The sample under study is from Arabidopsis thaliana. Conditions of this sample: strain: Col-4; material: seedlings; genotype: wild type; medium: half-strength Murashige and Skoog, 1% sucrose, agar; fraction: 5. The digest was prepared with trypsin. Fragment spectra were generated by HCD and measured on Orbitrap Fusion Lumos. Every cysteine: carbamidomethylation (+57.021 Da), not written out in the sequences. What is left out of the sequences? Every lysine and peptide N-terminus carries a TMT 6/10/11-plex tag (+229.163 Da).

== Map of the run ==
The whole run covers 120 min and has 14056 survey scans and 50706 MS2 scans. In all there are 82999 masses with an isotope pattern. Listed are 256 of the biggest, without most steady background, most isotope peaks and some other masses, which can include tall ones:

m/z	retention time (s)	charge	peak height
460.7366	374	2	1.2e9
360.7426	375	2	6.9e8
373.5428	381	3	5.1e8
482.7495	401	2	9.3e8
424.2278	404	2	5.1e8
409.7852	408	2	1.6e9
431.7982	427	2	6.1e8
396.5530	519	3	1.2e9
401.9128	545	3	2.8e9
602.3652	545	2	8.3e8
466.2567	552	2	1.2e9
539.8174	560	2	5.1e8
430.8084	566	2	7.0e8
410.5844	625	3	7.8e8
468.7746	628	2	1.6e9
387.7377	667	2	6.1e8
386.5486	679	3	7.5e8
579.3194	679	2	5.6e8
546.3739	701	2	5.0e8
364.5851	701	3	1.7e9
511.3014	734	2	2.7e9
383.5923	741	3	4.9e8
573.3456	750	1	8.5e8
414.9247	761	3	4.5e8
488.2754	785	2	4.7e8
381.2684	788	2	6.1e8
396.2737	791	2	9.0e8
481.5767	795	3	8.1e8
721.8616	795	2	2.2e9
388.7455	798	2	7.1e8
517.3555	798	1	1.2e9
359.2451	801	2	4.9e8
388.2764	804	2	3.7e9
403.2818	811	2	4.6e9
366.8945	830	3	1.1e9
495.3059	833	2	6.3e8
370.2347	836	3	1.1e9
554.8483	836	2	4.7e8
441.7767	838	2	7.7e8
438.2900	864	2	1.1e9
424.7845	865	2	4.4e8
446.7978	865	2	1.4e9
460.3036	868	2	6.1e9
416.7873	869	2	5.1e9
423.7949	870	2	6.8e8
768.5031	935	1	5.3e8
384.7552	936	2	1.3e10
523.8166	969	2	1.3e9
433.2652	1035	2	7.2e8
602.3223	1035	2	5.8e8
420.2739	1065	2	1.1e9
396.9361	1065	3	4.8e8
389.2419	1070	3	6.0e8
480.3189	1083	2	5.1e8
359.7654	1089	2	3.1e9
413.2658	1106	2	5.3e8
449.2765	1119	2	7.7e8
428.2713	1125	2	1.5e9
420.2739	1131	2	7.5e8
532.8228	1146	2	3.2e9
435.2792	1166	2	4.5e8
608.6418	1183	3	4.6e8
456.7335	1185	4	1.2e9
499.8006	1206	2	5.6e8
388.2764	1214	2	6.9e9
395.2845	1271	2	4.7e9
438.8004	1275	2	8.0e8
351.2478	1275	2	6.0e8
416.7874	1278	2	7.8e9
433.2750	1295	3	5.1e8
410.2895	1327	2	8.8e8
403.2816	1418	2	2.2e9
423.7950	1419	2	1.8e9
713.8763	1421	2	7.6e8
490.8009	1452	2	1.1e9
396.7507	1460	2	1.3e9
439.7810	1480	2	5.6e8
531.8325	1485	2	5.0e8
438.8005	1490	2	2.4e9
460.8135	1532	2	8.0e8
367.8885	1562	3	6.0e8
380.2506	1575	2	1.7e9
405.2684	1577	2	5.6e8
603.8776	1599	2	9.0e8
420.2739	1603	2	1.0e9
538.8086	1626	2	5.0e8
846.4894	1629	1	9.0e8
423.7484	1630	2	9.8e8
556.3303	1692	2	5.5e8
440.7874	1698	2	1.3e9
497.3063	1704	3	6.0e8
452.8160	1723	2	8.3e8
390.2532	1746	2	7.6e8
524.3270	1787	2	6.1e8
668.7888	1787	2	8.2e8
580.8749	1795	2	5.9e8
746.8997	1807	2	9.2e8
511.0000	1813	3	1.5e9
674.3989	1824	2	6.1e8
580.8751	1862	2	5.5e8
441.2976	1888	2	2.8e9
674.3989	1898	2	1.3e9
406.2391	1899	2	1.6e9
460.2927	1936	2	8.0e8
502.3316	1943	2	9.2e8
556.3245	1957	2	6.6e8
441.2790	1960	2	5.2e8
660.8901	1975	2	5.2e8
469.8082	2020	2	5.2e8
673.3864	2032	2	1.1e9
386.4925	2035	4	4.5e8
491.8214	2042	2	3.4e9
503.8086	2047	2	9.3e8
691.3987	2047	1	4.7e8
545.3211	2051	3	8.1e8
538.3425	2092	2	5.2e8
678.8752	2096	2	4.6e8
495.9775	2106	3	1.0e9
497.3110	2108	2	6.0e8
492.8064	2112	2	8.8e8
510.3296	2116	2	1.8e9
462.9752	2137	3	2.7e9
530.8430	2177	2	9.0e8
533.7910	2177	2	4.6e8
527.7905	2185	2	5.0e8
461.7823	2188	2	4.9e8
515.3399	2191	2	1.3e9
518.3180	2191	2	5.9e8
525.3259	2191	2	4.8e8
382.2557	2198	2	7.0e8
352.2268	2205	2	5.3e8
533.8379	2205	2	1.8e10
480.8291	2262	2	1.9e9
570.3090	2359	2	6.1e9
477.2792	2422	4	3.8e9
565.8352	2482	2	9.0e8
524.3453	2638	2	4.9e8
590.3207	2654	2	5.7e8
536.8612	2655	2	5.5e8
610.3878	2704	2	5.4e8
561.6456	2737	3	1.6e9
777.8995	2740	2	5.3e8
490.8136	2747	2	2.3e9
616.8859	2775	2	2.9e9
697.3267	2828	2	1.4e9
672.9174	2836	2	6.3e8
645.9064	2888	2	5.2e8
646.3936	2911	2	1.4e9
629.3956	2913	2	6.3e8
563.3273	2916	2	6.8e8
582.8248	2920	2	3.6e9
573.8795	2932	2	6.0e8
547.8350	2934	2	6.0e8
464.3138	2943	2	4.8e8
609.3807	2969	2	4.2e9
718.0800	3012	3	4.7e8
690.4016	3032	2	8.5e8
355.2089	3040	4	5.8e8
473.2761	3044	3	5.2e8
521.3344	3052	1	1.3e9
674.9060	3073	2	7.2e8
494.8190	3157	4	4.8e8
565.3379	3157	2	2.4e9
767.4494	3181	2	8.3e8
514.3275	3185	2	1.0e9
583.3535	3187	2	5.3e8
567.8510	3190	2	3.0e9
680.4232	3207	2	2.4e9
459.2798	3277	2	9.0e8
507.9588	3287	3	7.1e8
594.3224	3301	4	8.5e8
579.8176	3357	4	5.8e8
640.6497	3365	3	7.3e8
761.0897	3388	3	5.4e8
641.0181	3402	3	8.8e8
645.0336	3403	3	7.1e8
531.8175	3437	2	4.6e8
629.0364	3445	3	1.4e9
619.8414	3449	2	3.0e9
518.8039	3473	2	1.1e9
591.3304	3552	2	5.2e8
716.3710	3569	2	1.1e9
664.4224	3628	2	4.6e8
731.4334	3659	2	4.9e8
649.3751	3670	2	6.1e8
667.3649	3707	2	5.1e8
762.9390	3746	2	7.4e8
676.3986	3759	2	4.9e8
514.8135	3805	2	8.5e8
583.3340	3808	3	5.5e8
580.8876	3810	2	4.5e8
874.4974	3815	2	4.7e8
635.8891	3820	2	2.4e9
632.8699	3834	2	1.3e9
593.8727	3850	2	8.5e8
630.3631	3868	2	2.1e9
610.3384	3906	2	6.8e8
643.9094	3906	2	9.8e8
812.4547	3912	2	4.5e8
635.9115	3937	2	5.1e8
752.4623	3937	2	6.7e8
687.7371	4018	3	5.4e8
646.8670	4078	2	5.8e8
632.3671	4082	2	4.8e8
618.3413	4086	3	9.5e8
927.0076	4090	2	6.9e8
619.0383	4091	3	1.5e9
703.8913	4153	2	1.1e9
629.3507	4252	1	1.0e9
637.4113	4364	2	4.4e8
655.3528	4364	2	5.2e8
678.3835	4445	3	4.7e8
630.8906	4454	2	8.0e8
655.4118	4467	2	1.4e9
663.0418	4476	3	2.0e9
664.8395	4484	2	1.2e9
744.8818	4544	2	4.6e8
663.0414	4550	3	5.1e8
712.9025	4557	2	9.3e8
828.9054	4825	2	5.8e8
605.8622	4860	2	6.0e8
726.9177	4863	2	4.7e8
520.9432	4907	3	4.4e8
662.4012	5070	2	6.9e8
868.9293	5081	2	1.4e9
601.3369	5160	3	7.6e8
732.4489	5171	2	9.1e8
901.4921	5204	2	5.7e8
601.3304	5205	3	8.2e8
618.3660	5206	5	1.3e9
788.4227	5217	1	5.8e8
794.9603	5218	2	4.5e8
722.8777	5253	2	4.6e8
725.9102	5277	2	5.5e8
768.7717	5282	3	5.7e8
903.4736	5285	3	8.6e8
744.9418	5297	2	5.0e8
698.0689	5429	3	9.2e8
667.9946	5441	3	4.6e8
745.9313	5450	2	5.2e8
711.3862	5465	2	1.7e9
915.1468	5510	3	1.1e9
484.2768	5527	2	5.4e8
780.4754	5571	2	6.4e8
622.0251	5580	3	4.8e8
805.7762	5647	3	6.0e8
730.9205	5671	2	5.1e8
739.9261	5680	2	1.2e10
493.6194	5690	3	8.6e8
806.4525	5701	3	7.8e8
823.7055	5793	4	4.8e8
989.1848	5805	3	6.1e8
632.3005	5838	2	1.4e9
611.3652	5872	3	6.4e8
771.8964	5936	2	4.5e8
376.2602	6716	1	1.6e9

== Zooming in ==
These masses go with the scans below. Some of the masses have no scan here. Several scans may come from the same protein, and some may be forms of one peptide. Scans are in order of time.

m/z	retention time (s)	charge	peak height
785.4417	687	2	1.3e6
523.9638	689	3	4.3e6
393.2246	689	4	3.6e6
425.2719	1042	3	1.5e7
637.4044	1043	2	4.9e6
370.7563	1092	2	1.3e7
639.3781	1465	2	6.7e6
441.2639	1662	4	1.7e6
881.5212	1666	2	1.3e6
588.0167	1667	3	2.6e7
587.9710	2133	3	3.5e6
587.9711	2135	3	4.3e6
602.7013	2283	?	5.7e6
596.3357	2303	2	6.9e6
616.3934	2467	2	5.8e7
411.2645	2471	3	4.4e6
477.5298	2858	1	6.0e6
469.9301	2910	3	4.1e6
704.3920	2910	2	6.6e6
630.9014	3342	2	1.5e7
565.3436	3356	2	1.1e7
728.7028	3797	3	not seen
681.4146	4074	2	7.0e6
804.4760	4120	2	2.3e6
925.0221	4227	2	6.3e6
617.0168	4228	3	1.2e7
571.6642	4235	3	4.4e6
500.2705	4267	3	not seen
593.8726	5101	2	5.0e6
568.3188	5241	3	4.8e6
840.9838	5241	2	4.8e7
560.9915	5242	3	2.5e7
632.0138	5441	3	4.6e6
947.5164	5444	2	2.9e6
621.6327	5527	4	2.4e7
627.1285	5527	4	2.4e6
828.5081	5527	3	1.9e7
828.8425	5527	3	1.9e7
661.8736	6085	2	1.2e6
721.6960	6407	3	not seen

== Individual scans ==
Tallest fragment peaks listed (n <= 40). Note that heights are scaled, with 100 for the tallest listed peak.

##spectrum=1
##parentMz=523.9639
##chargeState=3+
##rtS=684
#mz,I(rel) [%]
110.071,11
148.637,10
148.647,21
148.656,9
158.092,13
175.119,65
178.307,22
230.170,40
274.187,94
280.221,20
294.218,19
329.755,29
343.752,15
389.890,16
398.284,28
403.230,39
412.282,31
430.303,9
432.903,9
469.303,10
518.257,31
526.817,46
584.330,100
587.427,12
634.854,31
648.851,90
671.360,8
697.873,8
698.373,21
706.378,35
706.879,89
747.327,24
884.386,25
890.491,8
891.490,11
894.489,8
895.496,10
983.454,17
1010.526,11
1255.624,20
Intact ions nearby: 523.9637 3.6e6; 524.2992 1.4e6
Identified fragments:
175.119 y1
274.187 y2
403.230 y3
518.257 y4
747.327 y6
884.386 y7
983.454 y8
587.427 b1
294.218 b1^2
343.752 b2^2
412.282 b3^2
469.303 b4^2
526.817 b5^2
584.330 b6^2
648.851 b7^2
158.092 y1-NH3
110.071 immonium H
230.170 whole tag
Candidate: KVHNDDEVR (prob. 0.99)
Protein: Acetyl-CoA carboxylase 1 (ACC1, Q38970) (or a close relative)

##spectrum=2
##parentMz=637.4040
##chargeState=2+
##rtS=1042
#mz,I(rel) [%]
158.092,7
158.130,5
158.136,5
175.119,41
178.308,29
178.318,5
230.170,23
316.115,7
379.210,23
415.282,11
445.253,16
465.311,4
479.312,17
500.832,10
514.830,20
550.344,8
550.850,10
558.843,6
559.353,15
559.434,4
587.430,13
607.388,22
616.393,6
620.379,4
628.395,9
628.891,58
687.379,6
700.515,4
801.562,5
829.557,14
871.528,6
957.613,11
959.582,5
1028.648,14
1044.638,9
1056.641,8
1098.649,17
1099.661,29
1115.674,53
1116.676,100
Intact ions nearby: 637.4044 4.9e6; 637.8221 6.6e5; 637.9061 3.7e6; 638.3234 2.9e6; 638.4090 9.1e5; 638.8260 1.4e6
Identified fragments:
175.119 y1
445.253 y4
687.379 y6
587.430 b1
700.515 b2
829.557 b3
957.613 b4
479.312 b4^2
1028.648 b5
514.830 b5^2
550.344 b6^2
158.092 y1-NH3
559.434 a1
801.562 a3
628.395 p-H2O^2
628.891 p-NH3^2
230.170 whole tag
550.850 b6^2 13C
Candidate: KLEQAAR (prob. 0.99)
Protein: Acetyl-CoA carboxylase 1 (ACC1, Q38970) (or a close relative)

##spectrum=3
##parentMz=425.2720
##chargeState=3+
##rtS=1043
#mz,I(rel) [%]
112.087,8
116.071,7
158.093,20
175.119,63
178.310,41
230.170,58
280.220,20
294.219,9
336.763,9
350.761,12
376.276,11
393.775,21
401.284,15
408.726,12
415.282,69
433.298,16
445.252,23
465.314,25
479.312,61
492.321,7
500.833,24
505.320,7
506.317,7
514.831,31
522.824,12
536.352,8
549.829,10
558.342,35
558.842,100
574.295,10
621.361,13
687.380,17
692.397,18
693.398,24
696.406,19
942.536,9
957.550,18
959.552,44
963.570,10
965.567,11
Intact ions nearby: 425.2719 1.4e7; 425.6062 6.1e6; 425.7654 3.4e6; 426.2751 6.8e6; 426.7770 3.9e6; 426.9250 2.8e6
Same neutral mass as scan 2, at another charge and at about the same time. The peaks in common include scan 2's b4^2, b5^2, y1, y4 and y6.
Identified fragments:
175.119 y1
445.252 y4
574.295 y5
687.380 y6
294.219 b1^2
350.761 b2^2
415.282 b3^2
479.312 b4^2
514.831 b5^2
158.093 y1-NH3
506.317 b5-NH3^2
112.087 immonium R-NH3
230.170 whole tag
Candidate: KLEQAAR (prob. 0.99)
Protein: Acetyl-CoA carboxylase 1 (ACC1, Q38970) (or a close relative)

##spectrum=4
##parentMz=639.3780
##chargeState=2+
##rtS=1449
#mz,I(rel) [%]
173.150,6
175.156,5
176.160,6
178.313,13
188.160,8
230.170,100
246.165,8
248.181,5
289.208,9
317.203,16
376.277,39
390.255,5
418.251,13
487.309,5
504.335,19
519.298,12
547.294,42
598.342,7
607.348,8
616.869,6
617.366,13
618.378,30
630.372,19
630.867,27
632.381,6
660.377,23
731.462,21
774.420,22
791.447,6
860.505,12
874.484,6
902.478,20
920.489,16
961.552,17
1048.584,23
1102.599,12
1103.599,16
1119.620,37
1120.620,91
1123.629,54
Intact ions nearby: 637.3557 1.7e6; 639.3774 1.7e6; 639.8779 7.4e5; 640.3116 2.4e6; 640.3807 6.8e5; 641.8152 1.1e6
Identified fragments:
376.277 y1
504.335 y2
618.378 y3
731.462 y4
860.505 y5
961.552 y6
317.203 b1
418.251 b2
547.294 b3
660.377 b4
774.420 b5
902.478 b6
487.309 y2-NH3
289.208 a1
390.255 a2
519.298 a3
632.381 a4
874.484 a6
630.372 p-H2O^2
630.867 p-NH3^2
230.170 whole tag
Candidate: STELNQK (prob. 0.50) / STEINQK (prob. 0.50)
Protein: Probable inactive shikimate kinase like 2, chloroplastic (SKL2, O82290) (or a close relative)

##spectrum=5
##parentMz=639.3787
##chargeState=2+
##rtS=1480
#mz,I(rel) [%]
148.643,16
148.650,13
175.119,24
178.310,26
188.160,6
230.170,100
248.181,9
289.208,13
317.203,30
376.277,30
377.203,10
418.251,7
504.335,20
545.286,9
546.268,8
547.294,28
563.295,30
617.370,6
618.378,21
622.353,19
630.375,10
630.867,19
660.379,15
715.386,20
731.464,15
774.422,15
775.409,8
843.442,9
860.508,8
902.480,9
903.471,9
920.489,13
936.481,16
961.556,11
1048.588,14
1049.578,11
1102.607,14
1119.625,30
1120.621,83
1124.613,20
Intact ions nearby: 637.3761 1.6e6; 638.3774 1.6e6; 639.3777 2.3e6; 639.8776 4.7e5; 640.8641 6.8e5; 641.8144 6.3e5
Identified fragments:
376.277 y1
504.335 y2
618.378 y3
731.464 y4
860.508 y5
961.556 y6
317.203 b1
418.251 b2
547.294 b3
660.379 b4
774.422 b5
902.480 b6
289.208 a1
630.375 p-H2O^2
630.867 p-NH3^2
230.170 whole tag
Candidate: STELNQK (prob. 0.50) / STEINQK (prob. 0.50)
Protein: Probable inactive shikimate kinase like 2, chloroplastic (SKL2, O82290) (or a close relative)

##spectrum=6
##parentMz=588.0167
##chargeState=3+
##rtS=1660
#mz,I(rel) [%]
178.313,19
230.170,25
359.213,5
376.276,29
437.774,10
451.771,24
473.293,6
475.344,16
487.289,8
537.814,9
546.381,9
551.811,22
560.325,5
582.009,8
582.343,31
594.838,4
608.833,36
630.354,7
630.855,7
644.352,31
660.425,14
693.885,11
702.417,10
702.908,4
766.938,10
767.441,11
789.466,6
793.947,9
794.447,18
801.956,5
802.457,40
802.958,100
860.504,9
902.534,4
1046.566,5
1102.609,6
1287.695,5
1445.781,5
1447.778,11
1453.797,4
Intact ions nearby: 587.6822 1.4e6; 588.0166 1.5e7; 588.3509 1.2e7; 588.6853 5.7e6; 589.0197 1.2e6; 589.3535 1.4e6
Identified fragments:
376.276 y1
475.344 y2
546.381 y3
660.425 y4
789.466 y5
860.504 y6
1046.566 y8
702.417 y9^2
359.213 b1
902.534 b4
451.771 b4^2
487.289 b5^2
1102.609 b6
551.811 b6^2
608.833 b7^2
1287.695 b8
644.352 b8^2
693.885 b9^2
582.009 p-H2O^3
582.343 p-NH3^3
230.170 whole tag
Candidate: EKGEAENAVK (prob. 0.99)
Protein: Uncharacterized protein At2g34460, chloroplastic (At2g34460, Q8H124)

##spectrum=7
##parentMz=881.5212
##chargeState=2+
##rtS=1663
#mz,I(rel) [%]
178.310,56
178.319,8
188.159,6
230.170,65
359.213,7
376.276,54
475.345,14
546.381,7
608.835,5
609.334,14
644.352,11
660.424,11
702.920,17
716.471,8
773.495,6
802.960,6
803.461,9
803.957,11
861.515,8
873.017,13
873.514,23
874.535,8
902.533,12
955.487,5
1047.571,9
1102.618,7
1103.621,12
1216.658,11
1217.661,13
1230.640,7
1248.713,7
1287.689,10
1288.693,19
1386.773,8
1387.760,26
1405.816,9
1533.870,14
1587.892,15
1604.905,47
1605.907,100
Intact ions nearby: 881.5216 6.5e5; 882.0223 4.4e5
Same neutral mass as scan 6, at another charge and at about the same time. Recurring here: that scan's b6, b7^2, b8, b8^2, y1, y2, y3 and y4.
Identified fragments:
376.276 y1
475.345 y2
546.381 y3
660.424 y4
359.213 b1
716.471 b2
773.495 b3
902.533 b4
1102.618 b6
1216.658 b7
608.835 b7^2
1287.689 b8
644.352 b8^2
1386.773 b9
874.535 a4
873.017 p-NH3^2
230.170 whole tag
873.514 p-NH3^2 13C
1217.661 b7 13C
Candidate: EKGEAENAVK (prob. 0.99)
Protein: Uncharacterized protein At2g34460, chloroplastic (At2g34460, Q8H124)

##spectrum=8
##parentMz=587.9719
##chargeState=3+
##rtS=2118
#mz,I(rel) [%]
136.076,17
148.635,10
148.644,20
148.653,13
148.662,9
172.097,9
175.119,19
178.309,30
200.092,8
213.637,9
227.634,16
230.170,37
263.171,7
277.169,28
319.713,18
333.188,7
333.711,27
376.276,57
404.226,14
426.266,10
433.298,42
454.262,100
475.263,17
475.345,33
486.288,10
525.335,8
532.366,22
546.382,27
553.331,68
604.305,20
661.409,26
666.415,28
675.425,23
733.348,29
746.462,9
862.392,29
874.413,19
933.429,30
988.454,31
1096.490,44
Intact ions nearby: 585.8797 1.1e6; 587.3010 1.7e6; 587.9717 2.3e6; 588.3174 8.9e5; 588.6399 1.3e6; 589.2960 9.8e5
Identified fragments:
175.119 y1
333.188 y3
404.226 y4
475.263 y5
604.305 y6
733.348 y7
862.392 y8
933.429 y9
1096.490 y10
454.262 b2
227.634 b2^2
553.331 b3
277.169 b3^2
666.415 b4
333.711 b4^2
426.266 a2
525.335 a3
136.076 immonium Y
230.170 whole tag
Candidate: SHVIYAEEEAAGTR (prob. 0.99)
Protein: Acetyl-CoA carboxylase 1 (ACC1, Q38970)

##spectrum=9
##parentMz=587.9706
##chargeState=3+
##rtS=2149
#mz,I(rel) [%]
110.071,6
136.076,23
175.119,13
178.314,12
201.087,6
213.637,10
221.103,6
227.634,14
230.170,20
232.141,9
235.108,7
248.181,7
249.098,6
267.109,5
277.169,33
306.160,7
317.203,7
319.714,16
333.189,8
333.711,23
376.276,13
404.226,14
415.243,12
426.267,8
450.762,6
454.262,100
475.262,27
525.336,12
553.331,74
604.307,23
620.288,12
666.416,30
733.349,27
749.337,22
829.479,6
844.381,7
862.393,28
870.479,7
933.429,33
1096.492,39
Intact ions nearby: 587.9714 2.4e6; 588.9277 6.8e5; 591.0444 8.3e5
Same precursor as scan 8. Recurring here: that scan's y3, y4, y5, y6, y7, y8, y9 and y10.
Identified fragments:
175.119 y1
333.189 y3
404.226 y4
475.262 y5
604.307 y6
733.349 y7
862.393 y8
933.429 y9
1096.492 y10
317.203 b1
454.262 b2
227.634 b2^2
553.331 b3
277.169 b3^2
666.416 b4
333.711 b4^2
829.479 b5
415.243 b5^2
450.762 b6^2
844.381 y8-H2O
426.267 a2
525.336 a3
201.087 internal-AE
235.108 internal-YA
110.071 immonium H
136.076 immonium Y
230.170 whole tag
Candidate: SHVIYAEEEAAGTR (prob. 0.99)
Protein: Acetyl-CoA carboxylase 1 (ACC1, Q38970)

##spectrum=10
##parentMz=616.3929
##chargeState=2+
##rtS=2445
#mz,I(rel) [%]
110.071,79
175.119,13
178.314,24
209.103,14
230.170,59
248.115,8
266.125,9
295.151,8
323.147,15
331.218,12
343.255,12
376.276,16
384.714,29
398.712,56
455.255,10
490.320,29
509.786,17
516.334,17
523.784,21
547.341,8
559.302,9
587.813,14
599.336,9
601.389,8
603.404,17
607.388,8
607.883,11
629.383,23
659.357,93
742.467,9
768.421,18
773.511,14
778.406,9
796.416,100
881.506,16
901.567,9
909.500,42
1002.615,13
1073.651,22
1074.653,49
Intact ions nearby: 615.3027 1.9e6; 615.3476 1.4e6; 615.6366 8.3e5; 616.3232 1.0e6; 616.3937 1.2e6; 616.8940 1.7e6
Identified fragments:
376.276 y1
490.320 y3
603.404 y4
773.511 y6
901.567 y7
331.218 b1
629.383 b4
742.467 b5
601.389 a4
607.388 p-H2O^2
607.883 p-NH3^2
230.170 whole tag
Candidate: TQGLIGGK (prob. 0.99)
Protein: Succinate-semialdehyde dehydrogenase, mitochondrial (ALDH5F1, Q9SAK4)

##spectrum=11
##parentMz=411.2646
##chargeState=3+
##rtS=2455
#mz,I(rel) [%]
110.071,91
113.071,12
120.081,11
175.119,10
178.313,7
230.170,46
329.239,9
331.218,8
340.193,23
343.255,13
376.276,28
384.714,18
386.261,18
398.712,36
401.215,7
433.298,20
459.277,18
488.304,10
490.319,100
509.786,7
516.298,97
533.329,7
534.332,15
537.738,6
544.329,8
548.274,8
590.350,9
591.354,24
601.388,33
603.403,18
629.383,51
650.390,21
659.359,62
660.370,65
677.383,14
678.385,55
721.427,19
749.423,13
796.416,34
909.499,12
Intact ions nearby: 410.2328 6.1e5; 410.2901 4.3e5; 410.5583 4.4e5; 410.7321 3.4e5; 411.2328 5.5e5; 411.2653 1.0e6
Same neutral mass as scan 10, at another charge and at about the same time. Shared peaks include scan 10's b1, b4, y1, y3 and y4.
Identified fragments:
376.276 y1
433.298 y2
490.319 y3
603.403 y4
331.218 b1
459.277 b2
516.298 b3
629.383 b4
488.304 a3
601.388 a4
230.170 whole tag
Candidate: TQGLIGGK (prob. 0.99)
Protein: Succinate-semialdehyde dehydrogenase, mitochondrial (ALDH5F1, Q9SAK4)

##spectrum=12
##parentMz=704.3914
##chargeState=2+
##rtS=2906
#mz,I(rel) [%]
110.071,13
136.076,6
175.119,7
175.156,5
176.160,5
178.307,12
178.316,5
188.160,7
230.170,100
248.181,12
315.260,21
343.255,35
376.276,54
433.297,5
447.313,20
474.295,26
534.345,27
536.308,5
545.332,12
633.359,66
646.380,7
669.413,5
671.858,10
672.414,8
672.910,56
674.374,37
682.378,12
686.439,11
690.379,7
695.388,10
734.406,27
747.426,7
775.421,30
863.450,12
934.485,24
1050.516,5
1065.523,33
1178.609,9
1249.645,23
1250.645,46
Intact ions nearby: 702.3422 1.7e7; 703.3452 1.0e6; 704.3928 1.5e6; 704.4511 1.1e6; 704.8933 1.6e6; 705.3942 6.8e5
Identified fragments:
376.276 y1
536.308 y2
633.359 y3
734.406 y4
863.450 y5
934.485 y6
1065.523 y7
343.255 b1
474.295 b2
545.332 b3
674.374 b4
775.421 b5
315.260 a1
646.380 a4
747.426 a5
695.388 p-H2O^2
230.170 whole tag
Candidate: LMAETPCK (prob. 0.99)
Protein: Acetyl-CoA carboxylase 1 (ACC1, Q38970) (or a close relative)

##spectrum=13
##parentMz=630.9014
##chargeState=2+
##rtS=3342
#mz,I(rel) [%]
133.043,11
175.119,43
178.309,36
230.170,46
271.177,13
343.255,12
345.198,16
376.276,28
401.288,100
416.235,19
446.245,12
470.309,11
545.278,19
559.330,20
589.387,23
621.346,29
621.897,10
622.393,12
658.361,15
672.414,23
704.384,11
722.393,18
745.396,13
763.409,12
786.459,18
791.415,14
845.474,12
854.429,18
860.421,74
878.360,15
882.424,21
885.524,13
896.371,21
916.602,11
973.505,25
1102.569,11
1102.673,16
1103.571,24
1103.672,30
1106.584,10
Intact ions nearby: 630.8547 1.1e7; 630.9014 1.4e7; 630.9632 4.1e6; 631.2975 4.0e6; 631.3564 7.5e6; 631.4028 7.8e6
Identified fragments:
376.276 y1
589.387 y3
916.602 y6
345.198 b1
446.245 b2
559.330 b3
672.414 b4
786.459 b5
885.524 b6
621.897 p-H2O^2
622.393 p-NH3^2
230.170 whole tag
Candidate: DTLINVK (prob. 0.99)
Protein: Acetyl-CoA carboxylase 1 (ACC1, Q38970)

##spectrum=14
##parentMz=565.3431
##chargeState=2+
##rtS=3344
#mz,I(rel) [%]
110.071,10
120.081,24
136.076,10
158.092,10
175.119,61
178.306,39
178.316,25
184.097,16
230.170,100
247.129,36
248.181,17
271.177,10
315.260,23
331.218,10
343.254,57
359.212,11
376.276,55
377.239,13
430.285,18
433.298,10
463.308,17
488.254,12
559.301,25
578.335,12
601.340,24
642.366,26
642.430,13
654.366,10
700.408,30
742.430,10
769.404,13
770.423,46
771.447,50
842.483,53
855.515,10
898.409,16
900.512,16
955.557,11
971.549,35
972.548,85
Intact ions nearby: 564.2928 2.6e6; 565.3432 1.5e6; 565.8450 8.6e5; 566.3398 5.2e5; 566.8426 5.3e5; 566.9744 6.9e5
Identified fragments:
175.119 y1
642.430 y6
359.212 b1
488.254 b2
601.340 b3
700.408 b4
771.447 b5
842.483 b6
955.557 b7
158.092 y1-NH3
271.177 y2-NH3
377.239 y7-H2O^2
331.218 a1
230.170 whole tag
Candidate: EELVAAIR (prob. 0.99)
Protein: Acetyl-CoA carboxylase 1 (ACC1, Q38970)

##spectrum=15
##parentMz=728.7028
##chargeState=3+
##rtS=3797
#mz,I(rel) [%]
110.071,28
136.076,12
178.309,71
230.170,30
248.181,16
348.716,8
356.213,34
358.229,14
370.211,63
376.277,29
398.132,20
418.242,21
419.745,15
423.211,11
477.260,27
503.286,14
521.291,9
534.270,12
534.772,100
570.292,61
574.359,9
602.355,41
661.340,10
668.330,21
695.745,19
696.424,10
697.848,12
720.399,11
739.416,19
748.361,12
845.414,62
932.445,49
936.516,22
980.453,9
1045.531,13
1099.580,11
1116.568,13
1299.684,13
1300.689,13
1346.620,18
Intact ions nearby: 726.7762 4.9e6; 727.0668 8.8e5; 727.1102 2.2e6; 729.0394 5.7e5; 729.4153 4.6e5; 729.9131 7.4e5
Identified fragments:
418.242 y4
748.361 y7
845.414 y8
423.211 y8^2
932.445 y9
1045.531 y10
1116.568 y11
1346.620 y13
503.286 b2
602.355 b3
739.416 b4
370.211 b4^2
419.745 b5^2
477.260 b6^2
534.772 b7^2
570.292 b8^2
661.340 b10-H2O^2
574.359 a3
110.071 immonium H
230.170 whole tag
Candidate: LCVHVDDALSPSQDVSGR (prob. 0.99)
Protein: hypothetical protein (AT9943_LOCUS21293, A0A7G2FDM0)

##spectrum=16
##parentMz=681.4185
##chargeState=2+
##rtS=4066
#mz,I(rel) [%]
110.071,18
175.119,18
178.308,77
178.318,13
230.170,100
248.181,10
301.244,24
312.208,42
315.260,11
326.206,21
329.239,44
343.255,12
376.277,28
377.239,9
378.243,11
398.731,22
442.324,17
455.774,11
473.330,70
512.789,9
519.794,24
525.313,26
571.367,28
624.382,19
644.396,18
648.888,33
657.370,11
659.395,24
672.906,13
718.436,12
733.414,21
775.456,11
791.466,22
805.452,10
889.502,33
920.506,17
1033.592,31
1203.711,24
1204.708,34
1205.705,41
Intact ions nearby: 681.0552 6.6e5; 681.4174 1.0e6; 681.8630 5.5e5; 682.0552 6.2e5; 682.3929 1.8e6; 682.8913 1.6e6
Identified fragments:
376.277 y1
473.330 y2
644.396 y4
791.466 y5
920.506 y6
1033.592 y7
329.239 b1
442.324 b2
571.367 b3
718.436 b4
775.456 b5
889.502 b6
301.244 a1
672.906 p-NH3^2
230.170 whole tag
Candidate: VLEFGNPK (prob. 0.90)
Protein: hypothetical protein (At1g68300, A0A178W6R0)

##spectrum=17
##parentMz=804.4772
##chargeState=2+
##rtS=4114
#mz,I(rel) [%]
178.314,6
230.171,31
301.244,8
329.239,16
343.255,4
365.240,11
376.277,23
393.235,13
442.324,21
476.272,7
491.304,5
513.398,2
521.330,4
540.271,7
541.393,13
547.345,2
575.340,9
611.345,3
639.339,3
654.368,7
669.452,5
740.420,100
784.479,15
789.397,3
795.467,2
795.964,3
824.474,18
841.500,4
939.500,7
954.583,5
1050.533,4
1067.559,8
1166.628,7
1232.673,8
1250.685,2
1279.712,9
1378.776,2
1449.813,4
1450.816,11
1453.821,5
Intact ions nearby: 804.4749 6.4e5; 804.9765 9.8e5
Identified fragments:
376.277 y1
491.304 y2
654.368 y3
824.474 y5
939.500 y6
1067.559 y7
1166.628 y8
1279.712 y9
329.239 b1
442.324 b2
541.393 b3
669.452 b4
784.479 b5
841.500 b6
954.583 b7
1232.673 b9
1050.533 y7-NH3
301.244 a1
513.398 a3
795.467 p-H2O^2
795.964 p-NH3^2
230.171 whole tag
Candidate: VLVQDGIYDK (prob. 0.99)
Protein: Succinate-semialdehyde dehydrogenase, mitochondrial (ALDH5F1, Q9SAK4)

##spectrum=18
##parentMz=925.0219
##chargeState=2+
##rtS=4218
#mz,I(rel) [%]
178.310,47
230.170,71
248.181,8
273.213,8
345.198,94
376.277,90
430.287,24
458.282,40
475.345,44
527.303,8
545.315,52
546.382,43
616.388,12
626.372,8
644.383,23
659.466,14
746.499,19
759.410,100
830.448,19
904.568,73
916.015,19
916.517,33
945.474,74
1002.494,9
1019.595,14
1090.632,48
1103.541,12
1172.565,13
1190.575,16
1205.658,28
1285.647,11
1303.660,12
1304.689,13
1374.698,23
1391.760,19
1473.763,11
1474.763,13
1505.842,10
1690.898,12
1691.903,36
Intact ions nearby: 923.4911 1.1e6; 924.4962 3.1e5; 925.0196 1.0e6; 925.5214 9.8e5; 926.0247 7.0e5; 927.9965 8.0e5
Identified fragments:
376.277 y1
475.345 y2
546.382 y3
659.466 y4
746.499 y5
904.568 y7
1019.595 y8
1090.632 y9
1205.658 y10
1391.760 y12
345.198 b1
458.282 b2
545.315 b3
644.383 b4
759.410 b5
830.448 b6
945.474 b7
1002.494 b8
1103.541 b9
1190.575 b10
1303.660 b11
1374.698 b12
1473.763 b13
527.303 b3-H2O
626.372 b4-H2O
1172.565 b10-H2O
1285.647 b11-H2O
430.287 a2
616.388 a4
916.015 p-H2O^2
230.170 whole tag
916.517 p-H2O^2 13C
1474.763 b13 13C
Candidate: DISVDADGTSLAVK (prob. 0.99)
Protein: Probable inactive shikimate kinase like 2, chloroplastic (SKL2, O82290)

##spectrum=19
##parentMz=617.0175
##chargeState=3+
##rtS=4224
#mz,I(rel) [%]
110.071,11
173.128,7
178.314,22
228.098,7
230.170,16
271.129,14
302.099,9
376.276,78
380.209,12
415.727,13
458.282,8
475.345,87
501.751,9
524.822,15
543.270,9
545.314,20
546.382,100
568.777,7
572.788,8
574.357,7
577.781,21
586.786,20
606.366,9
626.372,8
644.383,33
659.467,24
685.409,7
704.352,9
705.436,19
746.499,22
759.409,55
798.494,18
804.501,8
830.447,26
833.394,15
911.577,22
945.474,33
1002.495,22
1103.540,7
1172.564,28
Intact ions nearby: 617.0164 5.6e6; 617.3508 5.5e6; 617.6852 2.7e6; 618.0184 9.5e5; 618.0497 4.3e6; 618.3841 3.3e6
The same neutral mass as scan 18, at another charge and at about the same time. Shared peaks include scan 18's b7, b8, b9, y1, y2, y3, y4 and y5.
Identified fragments:
376.276 y1
475.345 y2
546.382 y3
659.467 y4
746.499 y5
458.282 b2
545.314 b3
644.383 b4
759.409 b5
830.447 b6
945.474 b7
1002.495 b8
1103.540 b9
626.372 b4-H2O
1172.564 b10-H2O
302.099 internal-DAD
230.170 whole tag
Candidate: DISVDADGTSLAVK (prob. 0.99)
Protein: Probable inactive shikimate kinase like 2, chloroplastic (SKL2, O82290)

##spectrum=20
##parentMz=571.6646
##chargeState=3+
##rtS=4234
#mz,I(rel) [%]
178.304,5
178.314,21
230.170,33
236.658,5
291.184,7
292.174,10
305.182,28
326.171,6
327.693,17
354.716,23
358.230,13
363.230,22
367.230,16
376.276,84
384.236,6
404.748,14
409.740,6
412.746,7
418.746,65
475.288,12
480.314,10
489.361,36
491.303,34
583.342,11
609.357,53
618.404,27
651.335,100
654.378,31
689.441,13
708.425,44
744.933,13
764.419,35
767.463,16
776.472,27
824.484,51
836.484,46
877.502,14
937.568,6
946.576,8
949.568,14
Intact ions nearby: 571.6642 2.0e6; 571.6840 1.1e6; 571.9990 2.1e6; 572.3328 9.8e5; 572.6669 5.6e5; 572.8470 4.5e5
Identified fragments:
376.276 y1
491.303 y2
651.335 y3
326.171 y3^2
764.419 y4
877.502 y5
367.230 b1
480.314 b2
609.357 b3
305.182 b3^2
708.425 b4
354.716 b4^2
836.484 b5
418.746 b5^2
949.568 b6
475.288 b6^2
409.740 b5-H2O^2
230.170 whole tag
Candidate: HLEVQLLCDK (prob. 0.99)
Protein: Acetyl-CoA carboxylase 1 (ACC1, Q38970)
Apparently also in the isolation window: QPQALGISAELK/3 at m/z 571.68, with y2 489.361, b3 583.342, y3 618.404, b4 654.378, y4 689.441, b5 767.463, y5 776.472, b6 824.484, b7 937.568, y7 946.576

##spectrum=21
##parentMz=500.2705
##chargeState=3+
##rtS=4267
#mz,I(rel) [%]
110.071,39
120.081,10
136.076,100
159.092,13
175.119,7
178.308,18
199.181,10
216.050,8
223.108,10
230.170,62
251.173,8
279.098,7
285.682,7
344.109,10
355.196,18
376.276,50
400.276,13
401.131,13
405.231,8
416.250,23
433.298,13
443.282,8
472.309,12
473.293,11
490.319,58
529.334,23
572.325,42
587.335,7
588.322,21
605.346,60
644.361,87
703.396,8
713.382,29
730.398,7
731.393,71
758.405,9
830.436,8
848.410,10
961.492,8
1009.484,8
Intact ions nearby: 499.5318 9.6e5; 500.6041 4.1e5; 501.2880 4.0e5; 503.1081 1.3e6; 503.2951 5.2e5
Identified fragments:
376.276 y1
490.319 y2
605.346 y3
416.250 b1
529.334 b2
644.361 b3
731.393 b4
1009.484 b6
472.309 y2-H2O
473.293 y2-NH3
587.335 y3-H2O
588.322 y3-NH3
713.382 b4-H2O
703.396 a4
279.098 internal-YD
136.076 immonium Y
159.092 immonium W
230.170 whole tag
Candidate: WLDSYDNK (prob. 0.99)
Protein: Succinate-semialdehyde dehydrogenase, mitochondrial (ALDH5F1, Q9SAK4)

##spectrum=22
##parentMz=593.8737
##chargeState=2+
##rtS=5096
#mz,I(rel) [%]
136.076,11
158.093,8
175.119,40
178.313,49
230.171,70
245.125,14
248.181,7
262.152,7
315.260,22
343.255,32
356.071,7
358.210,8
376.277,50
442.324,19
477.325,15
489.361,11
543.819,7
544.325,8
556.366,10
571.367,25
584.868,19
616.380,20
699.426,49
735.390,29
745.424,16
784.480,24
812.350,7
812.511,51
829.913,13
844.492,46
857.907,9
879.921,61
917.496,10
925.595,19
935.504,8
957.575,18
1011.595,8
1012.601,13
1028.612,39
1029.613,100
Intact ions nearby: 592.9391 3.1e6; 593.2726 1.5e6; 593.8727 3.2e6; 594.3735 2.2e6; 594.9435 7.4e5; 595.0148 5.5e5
Identified fragments:
175.119 y1
262.152 y2
616.380 y5
745.424 y6
844.492 y7
343.255 b1
442.324 b2
571.367 b3
699.426 b4
812.511 b5
925.595 b6
158.093 y1-NH3
245.125 y2-NH3
358.210 y3-NH3
315.260 a1
584.868 p-H2O^2
230.171 whole tag
Candidate: IVEQLLSR (prob. 0.50) / LVEQILSR (prob. 0.50)
Protein: Uncharacterized protein At2g34460, chloroplastic (At2g34460, Q8H124)

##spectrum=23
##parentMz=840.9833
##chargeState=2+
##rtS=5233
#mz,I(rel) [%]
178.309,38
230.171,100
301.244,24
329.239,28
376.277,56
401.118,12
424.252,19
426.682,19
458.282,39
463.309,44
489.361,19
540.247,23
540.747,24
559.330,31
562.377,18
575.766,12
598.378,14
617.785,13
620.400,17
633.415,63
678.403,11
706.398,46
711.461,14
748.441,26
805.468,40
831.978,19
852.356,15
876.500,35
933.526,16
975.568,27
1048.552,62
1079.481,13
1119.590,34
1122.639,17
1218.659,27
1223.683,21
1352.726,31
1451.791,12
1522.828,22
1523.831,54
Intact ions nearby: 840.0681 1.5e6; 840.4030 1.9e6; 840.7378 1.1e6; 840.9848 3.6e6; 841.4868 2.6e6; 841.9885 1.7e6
Identified fragments:
376.277 y1
463.309 y2
562.377 y3
633.415 y4
748.441 y5
876.500 y6
975.568 y7
1122.639 y8
1223.683 y9
1352.726 y10
329.239 b1
458.282 b2
559.330 b3
706.398 b4
805.468 b5
933.526 b6
1048.552 b7
1119.590 b8
1218.659 b9
301.244 a1
678.403 a4
831.978 p-H2O^2
230.171 whole tag
Candidate: VETFVQDAVSK (prob. 0.99)
Protein: Succinate-semialdehyde dehydrogenase, mitochondrial (ALDH5F1, Q9SAK4)

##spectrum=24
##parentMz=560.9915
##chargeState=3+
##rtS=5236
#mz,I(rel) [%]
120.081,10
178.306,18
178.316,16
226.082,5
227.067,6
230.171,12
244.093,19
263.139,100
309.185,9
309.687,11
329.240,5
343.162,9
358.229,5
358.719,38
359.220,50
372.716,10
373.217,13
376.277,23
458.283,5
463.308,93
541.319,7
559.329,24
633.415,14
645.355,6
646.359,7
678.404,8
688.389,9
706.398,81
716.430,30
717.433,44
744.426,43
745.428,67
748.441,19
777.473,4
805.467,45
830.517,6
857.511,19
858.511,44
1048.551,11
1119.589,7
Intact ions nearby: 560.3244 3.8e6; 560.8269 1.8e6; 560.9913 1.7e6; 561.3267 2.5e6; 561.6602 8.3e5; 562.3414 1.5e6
Same neutral mass as scan 23, in a different charge state and at about the same time. The peaks in common include scan 23's b4, b5, b7, b8, y1, y2, y4 and y5.
Identified fragments:
376.277 y1
463.308 y2
633.415 y4
748.441 y5
329.240 b1
458.283 b2
559.329 b3
706.398 b4
805.467 b5
1048.551 b7
1119.589 b8
541.319 b3-H2O
688.389 b4-H2O
678.404 a4
777.473 a5
343.162 internal-VQD
120.081 immonium F
230.171 whole tag
Candidate: VETFVQDAVSK (prob. 0.99)
Protein: Succinate-semialdehyde dehydrogenase, mitochondrial (ALDH5F1, Q9SAK4)

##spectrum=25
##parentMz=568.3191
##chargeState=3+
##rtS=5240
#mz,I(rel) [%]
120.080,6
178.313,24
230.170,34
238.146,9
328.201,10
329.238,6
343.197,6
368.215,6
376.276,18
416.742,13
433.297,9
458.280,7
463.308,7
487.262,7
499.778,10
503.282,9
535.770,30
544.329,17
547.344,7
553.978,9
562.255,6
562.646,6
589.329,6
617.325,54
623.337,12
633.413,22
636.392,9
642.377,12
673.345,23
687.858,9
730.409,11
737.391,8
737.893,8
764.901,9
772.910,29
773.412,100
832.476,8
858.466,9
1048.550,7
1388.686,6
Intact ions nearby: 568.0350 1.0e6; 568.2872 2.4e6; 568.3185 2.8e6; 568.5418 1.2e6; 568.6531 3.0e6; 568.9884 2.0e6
Against scan 24, the neutral mass is about 21.98 Da heavier. Shared peaks include scan 24's b1, b2, y1, y2 and y4.
Identified fragments:
376.276 y1
463.308 y2
633.413 y4
623.337 y9^2
687.858 y10^2
329.238 b1
458.280 b2
562.646 p-NH3^3
120.080 immonium F
230.170 whole tag
Candidate: VETFVQDAVSK and a sodium ion in place of a proton (+21.982 Da), position not fixed by the fragments (prob. 0.90)
Protein: Succinate-semialdehyde dehydrogenase, mitochondrial (ALDH5F1, Q9SAK4)

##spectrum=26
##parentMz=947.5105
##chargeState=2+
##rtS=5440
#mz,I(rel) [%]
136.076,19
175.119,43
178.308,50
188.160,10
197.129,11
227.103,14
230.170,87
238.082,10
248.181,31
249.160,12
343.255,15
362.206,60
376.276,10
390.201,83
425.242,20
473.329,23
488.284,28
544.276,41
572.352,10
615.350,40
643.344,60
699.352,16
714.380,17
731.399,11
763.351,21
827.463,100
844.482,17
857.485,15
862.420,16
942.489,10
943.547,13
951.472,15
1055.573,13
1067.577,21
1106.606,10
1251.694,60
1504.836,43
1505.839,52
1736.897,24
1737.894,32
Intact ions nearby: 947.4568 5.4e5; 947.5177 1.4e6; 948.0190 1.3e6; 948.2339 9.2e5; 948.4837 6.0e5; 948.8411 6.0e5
Identified fragments:
175.119 y1
951.472 y8
343.255 b1
731.399 b4
844.482 b5
943.547 b6
1106.606 b7
714.380 b4-NH3
827.463 b5-NH3
136.076 immonium Y
230.170 whole tag
Candidate: LMEQLVYPNPAAYR (prob. 0.90)
Protein: Acetyl-CoA carboxylase 1 (ACC1, Q38970) (or a close relative)
Apparently also in the isolation window: CPGVPVIDLPEAIER/2 at m/z 947.52, with y4 488.284, b3 544.276, b4 643.344, y8 942.489, y9 1055.573, b8 1067.577, y11 1251.694, y14 1504.836

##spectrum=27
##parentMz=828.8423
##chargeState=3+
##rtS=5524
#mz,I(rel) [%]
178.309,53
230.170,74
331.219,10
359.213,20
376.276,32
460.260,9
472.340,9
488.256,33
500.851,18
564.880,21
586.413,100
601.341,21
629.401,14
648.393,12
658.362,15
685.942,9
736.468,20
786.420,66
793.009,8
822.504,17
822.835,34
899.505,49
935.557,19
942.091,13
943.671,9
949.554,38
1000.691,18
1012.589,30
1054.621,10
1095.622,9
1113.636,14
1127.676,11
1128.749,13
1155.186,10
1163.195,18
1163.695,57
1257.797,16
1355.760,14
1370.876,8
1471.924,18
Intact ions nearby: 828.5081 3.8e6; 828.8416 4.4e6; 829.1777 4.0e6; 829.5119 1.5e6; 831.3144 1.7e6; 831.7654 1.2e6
Identified fragments:
376.276 y1
586.413 y3
943.671 y4
472.340 y4^2
1000.691 y5
500.851 y5^2
1128.749 y6
564.880 y6^2
1257.797 y7
629.401 y7^2
1370.876 y8
685.942 y8^2
1471.924 y9
736.468 y9^2
793.009 y10^2
942.091 y13^2
359.213 b1
488.256 b2
601.341 b3
658.362 b4
786.420 b5
899.505 b6
1012.589 b7
1113.636 b8
1355.760 b10
949.554 b13^2
1054.621 b15^2
1095.622 b8-H2O
331.219 a1
460.260 a2
822.504 p-H2O^3
822.835 p-NH3^3
230.170 whole tag
Candidate: EELGQLITLEQGKPLK with an M+1 precursor (prob. 0.99)
Protein: Succinate-semialdehyde dehydrogenase, mitochondrial (ALDH5F1, Q9SAK4)

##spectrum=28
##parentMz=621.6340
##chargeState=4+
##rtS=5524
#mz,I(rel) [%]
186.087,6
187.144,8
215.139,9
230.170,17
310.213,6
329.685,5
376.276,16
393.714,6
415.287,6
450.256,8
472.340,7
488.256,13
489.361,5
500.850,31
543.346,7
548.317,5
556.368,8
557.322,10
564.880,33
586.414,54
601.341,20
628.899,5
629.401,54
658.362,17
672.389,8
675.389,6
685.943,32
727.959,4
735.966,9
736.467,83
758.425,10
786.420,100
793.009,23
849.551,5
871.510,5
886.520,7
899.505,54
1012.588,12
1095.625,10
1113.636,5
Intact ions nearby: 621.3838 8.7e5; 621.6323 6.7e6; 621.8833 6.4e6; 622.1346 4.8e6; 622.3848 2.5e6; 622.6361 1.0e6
Identified fragments:
376.276 y1
489.361 y2
586.414 y3
472.340 y4^2
500.850 y5^2
564.880 y6^2
629.401 y7^2
685.943 y8^2
736.467 y9^2
793.009 y10^2
849.551 y11^2
488.256 b2
601.341 b3
658.362 b4
786.420 b5
899.505 b6
1012.588 b7
1113.636 b8
556.368 y6-NH3^2
727.959 y9-NH3^2
1095.625 b8-H2O
758.425 a5
871.510 a6
186.087 internal-GQ
187.144 internal-IT-CO
215.139 internal-IT
415.287 internal-GK
543.346 internal-QGK
672.389 internal-EQGK
230.170 whole tag
Candidate: EELGQLITLEQGKPLK (prob. 0.99)
Protein: Succinate-semialdehyde dehydrogenase, mitochondrial (ALDH5F1, Q9SAK4)

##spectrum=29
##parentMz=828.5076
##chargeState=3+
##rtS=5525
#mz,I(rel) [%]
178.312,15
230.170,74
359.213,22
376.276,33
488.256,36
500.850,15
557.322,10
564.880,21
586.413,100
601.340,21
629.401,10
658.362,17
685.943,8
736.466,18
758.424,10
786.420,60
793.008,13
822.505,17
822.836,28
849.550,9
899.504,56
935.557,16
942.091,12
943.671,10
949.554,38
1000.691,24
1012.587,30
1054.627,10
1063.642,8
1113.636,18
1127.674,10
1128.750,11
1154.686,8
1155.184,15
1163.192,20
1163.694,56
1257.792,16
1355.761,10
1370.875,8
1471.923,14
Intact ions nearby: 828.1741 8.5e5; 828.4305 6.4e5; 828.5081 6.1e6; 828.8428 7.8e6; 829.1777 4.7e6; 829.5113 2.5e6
Same neutral mass as scan 28, in a different charge state and at about the same time. The peaks in common include scan 28's y3, y5^2, y6^2, y7^2, y8^2, y9^2, y10^2 and y11^2.
Identified fragments:
376.276 y1
586.413 y3
943.671 y4
1000.691 y5
500.850 y5^2
1128.750 y6
564.880 y6^2
1257.792 y7
629.401 y7^2
1370.875 y8
685.943 y8^2
1471.923 y9
736.466 y9^2
793.008 y10^2
849.550 y11^2
942.091 y13^2
359.213 b1
488.256 b2
601.340 b3
658.362 b4
786.420 b5
899.504 b6
1012.587 b7
1113.636 b8
1355.761 b10
949.554 b13^2
1054.627 b15^2
758.424 a5
822.505 p-H2O^3
822.836 p-NH3^3
230.170 whole tag
Candidate: EELGQLITLEQGKPLK (prob. 0.99)
Protein: Succinate-semialdehyde dehydrogenase, mitochondrial (ALDH5F1, Q9SAK4)

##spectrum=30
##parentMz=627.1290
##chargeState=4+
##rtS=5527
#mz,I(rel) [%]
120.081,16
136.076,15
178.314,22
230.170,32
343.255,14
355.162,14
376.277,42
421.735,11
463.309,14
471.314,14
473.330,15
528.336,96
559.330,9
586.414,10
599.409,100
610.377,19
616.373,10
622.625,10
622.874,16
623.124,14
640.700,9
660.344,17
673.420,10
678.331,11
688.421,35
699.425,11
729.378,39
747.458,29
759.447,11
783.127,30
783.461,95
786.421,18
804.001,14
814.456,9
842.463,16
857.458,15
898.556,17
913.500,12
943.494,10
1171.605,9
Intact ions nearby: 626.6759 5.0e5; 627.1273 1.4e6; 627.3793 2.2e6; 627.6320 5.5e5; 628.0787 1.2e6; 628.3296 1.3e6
Identified fragments:
376.277 y1
586.414 y3
747.458 y9^2
804.001 y10^2
673.420 y14^3
786.421 b5
688.421 y8-NH3^2
622.625 p-H2O^4
622.874 p-NH3^4
230.170 whole tag
623.124 p-NH3^4 13C
Candidate: EELGQLITLEQGKPLK plus a sodium ion in place of a proton (+21.982 Da), site not determined (prob. 0.40)
Protein: Succinate-semialdehyde dehydrogenase, mitochondrial (ALDH5F1, Q9SAK4), if the peptide is right

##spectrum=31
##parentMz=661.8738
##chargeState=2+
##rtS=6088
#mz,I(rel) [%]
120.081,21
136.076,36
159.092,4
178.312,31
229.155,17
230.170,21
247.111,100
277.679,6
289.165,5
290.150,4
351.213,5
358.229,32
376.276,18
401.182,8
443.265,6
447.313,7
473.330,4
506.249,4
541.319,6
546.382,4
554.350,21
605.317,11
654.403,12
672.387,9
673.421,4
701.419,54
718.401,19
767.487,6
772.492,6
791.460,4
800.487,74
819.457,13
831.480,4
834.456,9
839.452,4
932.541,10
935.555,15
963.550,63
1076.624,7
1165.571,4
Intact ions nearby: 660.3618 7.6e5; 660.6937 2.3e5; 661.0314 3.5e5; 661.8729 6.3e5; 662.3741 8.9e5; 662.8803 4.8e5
Identified fragments:
247.111 y2
358.229 b1
554.350 b3
701.419 b4
800.487 b5
963.550 b6
673.421 a4
772.492 a5
935.555 a6
443.265 internal-PVFV
120.081 immonium F
136.076 immonium Y
230.170 whole tag
Candidate: QPVFVYIPM (prob. 0.99)
Protein: Acetyl-CoA carboxylase 1 (ACC1, Q38970) (or a close relative)

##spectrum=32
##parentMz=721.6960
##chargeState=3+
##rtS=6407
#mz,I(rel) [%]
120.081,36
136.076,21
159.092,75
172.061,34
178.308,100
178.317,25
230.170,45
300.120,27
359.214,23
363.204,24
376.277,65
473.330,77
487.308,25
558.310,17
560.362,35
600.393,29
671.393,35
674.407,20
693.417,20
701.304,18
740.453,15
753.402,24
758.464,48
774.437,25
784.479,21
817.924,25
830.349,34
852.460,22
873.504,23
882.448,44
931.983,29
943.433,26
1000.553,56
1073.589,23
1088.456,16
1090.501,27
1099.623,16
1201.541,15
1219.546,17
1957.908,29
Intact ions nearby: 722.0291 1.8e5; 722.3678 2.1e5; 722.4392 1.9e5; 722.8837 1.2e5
Identified fragments:
701.304 y5
830.349 y6
943.433 y7
1090.501 y8
1219.546 y9
487.308 b3
600.393 b4
758.464 b6
1073.589 b8
1201.541 y9-H2O
740.453 b6-H2O
120.081 immonium F
159.092 immonium W
230.170 whole tag
Candidate: SGLLASWEFLEEHMER (prob. 0.99)
Protein: Acetyl-CoA carboxylase 1 (ACC1, Q38970)

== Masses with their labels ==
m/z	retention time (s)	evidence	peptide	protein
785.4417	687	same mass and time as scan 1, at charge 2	KVHNDDEVR	ACC1 (or a close relative)
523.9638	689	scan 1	KVHNDDEVR	ACC1 (or a close relative)
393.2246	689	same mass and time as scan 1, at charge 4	KVHNDDEVR	ACC1 (or a close relative)
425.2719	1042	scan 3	KLEQAAR	ACC1 (or a close relative)
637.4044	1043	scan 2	KLEQAAR	ACC1 (or a close relative)
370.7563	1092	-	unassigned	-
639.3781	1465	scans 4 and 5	STELNQK (I or L uncertain)	SKL2 (or a close relative)
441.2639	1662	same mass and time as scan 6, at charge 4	EKGEAENAVK	At2g34460
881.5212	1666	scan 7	EKGEAENAVK	At2g34460
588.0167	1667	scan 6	EKGEAENAVK	At2g34460
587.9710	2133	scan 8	SHVIYAEEEAAGTR	ACC1
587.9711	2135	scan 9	SHVIYAEEEAAGTR	ACC1
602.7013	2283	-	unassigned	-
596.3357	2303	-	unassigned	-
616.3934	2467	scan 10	TQGLIGGK	ALDH5F1
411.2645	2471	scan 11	TQGLIGGK	ALDH5F1
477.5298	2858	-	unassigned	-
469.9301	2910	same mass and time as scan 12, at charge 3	LMAETPCK	ACC1 (or a close relative)
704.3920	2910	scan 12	LMAETPCK	ACC1 (or a close relative)
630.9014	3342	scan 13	DTLINVK	ACC1
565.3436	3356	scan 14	EELVAAIR	ACC1
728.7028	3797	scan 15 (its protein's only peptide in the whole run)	LCVHVDDALSPSQDVSGR	hypothetical protein (A0A7G2FDM0) (rests on one peptide)
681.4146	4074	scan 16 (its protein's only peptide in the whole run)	VLEFGNPK	hypothetical protein (A0A178W6R0) (rests on one peptide)
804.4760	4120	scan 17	VLVQDGIYDK	ALDH5F1
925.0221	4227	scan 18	DISVDADGTSLAVK	SKL2
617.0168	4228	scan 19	DISVDADGTSLAVK	SKL2
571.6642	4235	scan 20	HLEVQLLCDK	ACC1
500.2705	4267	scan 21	WLDSYDNK	ALDH5F1
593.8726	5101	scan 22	IVEQLLSR (I or L uncertain)	At2g34460
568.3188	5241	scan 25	VETFVQDAVSK, carrying a sodium ion in place of a proton (+21.982 Da) at an undetermined site	ALDH5F1
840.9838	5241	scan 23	VETFVQDAVSK	ALDH5F1
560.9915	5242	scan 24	VETFVQDAVSK	ALDH5F1
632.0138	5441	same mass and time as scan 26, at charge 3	LMEQLVYPNPAAYR	ACC1 (or a close relative)
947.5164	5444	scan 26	LMEQLVYPNPAAYR	ACC1 (or a close relative)
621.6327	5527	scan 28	EELGQLITLEQGKPLK	ALDH5F1
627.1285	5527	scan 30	EELGQLITLEQGKPLK plus a sodium ion in place of a proton (+21.982 Da), site not determined (only a guess)	ALDH5F1, if the peptide is right
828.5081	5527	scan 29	EELGQLITLEQGKPLK	ALDH5F1
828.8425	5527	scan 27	EELGQLITLEQGKPLK with an M+1 precursor	ALDH5F1
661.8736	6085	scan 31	QPVFVYIPM	ACC1 (or a close relative)
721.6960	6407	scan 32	SGLLASWEFLEEHMER	ACC1

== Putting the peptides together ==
- Scans 1, 2, 3, 8, 9, 12, 13, 14, 20, 26, 31 and 32: 10 peptides of Acetyl-CoA carboxylase 1 (ACC1, Q38970). These scans cover residues 237-245, 271-280, 317-323, 647-660, 679-686, 962-975, 1096-1111, 1542-1548, 1990-1998 and 2243-2250 of its 2254 residues. 5 of the peptides could also come from a close relative.
- Scans 4, 5, 18 and 19: 2 peptides of Probable inactive shikimate kinase like 2, chloroplastic (SKL2, O82290). These scans cover residues 105-118 and 194-200 of its 387 residues. 1 of the peptides could also come from a close relative.
- Scans 6, 7 and 22: 2 peptides of Uncharacterized protein At2g34460, chloroplastic (At2g34460, Q8H124). These scans cover residues 36-45 and 62-69 of its 280 residues.
- Scans 10, 11, 17, 21, 23, 24, 25, 27, 28 and 29: 5 peptides of Succinate-semialdehyde dehydrogenase, mitochondrial (ALDH5F1, Q9SAK4). These scans cover residues 53-68, 130-145, 337-346 and 382-392 of its 528 residues. Scan 30 may belong here too.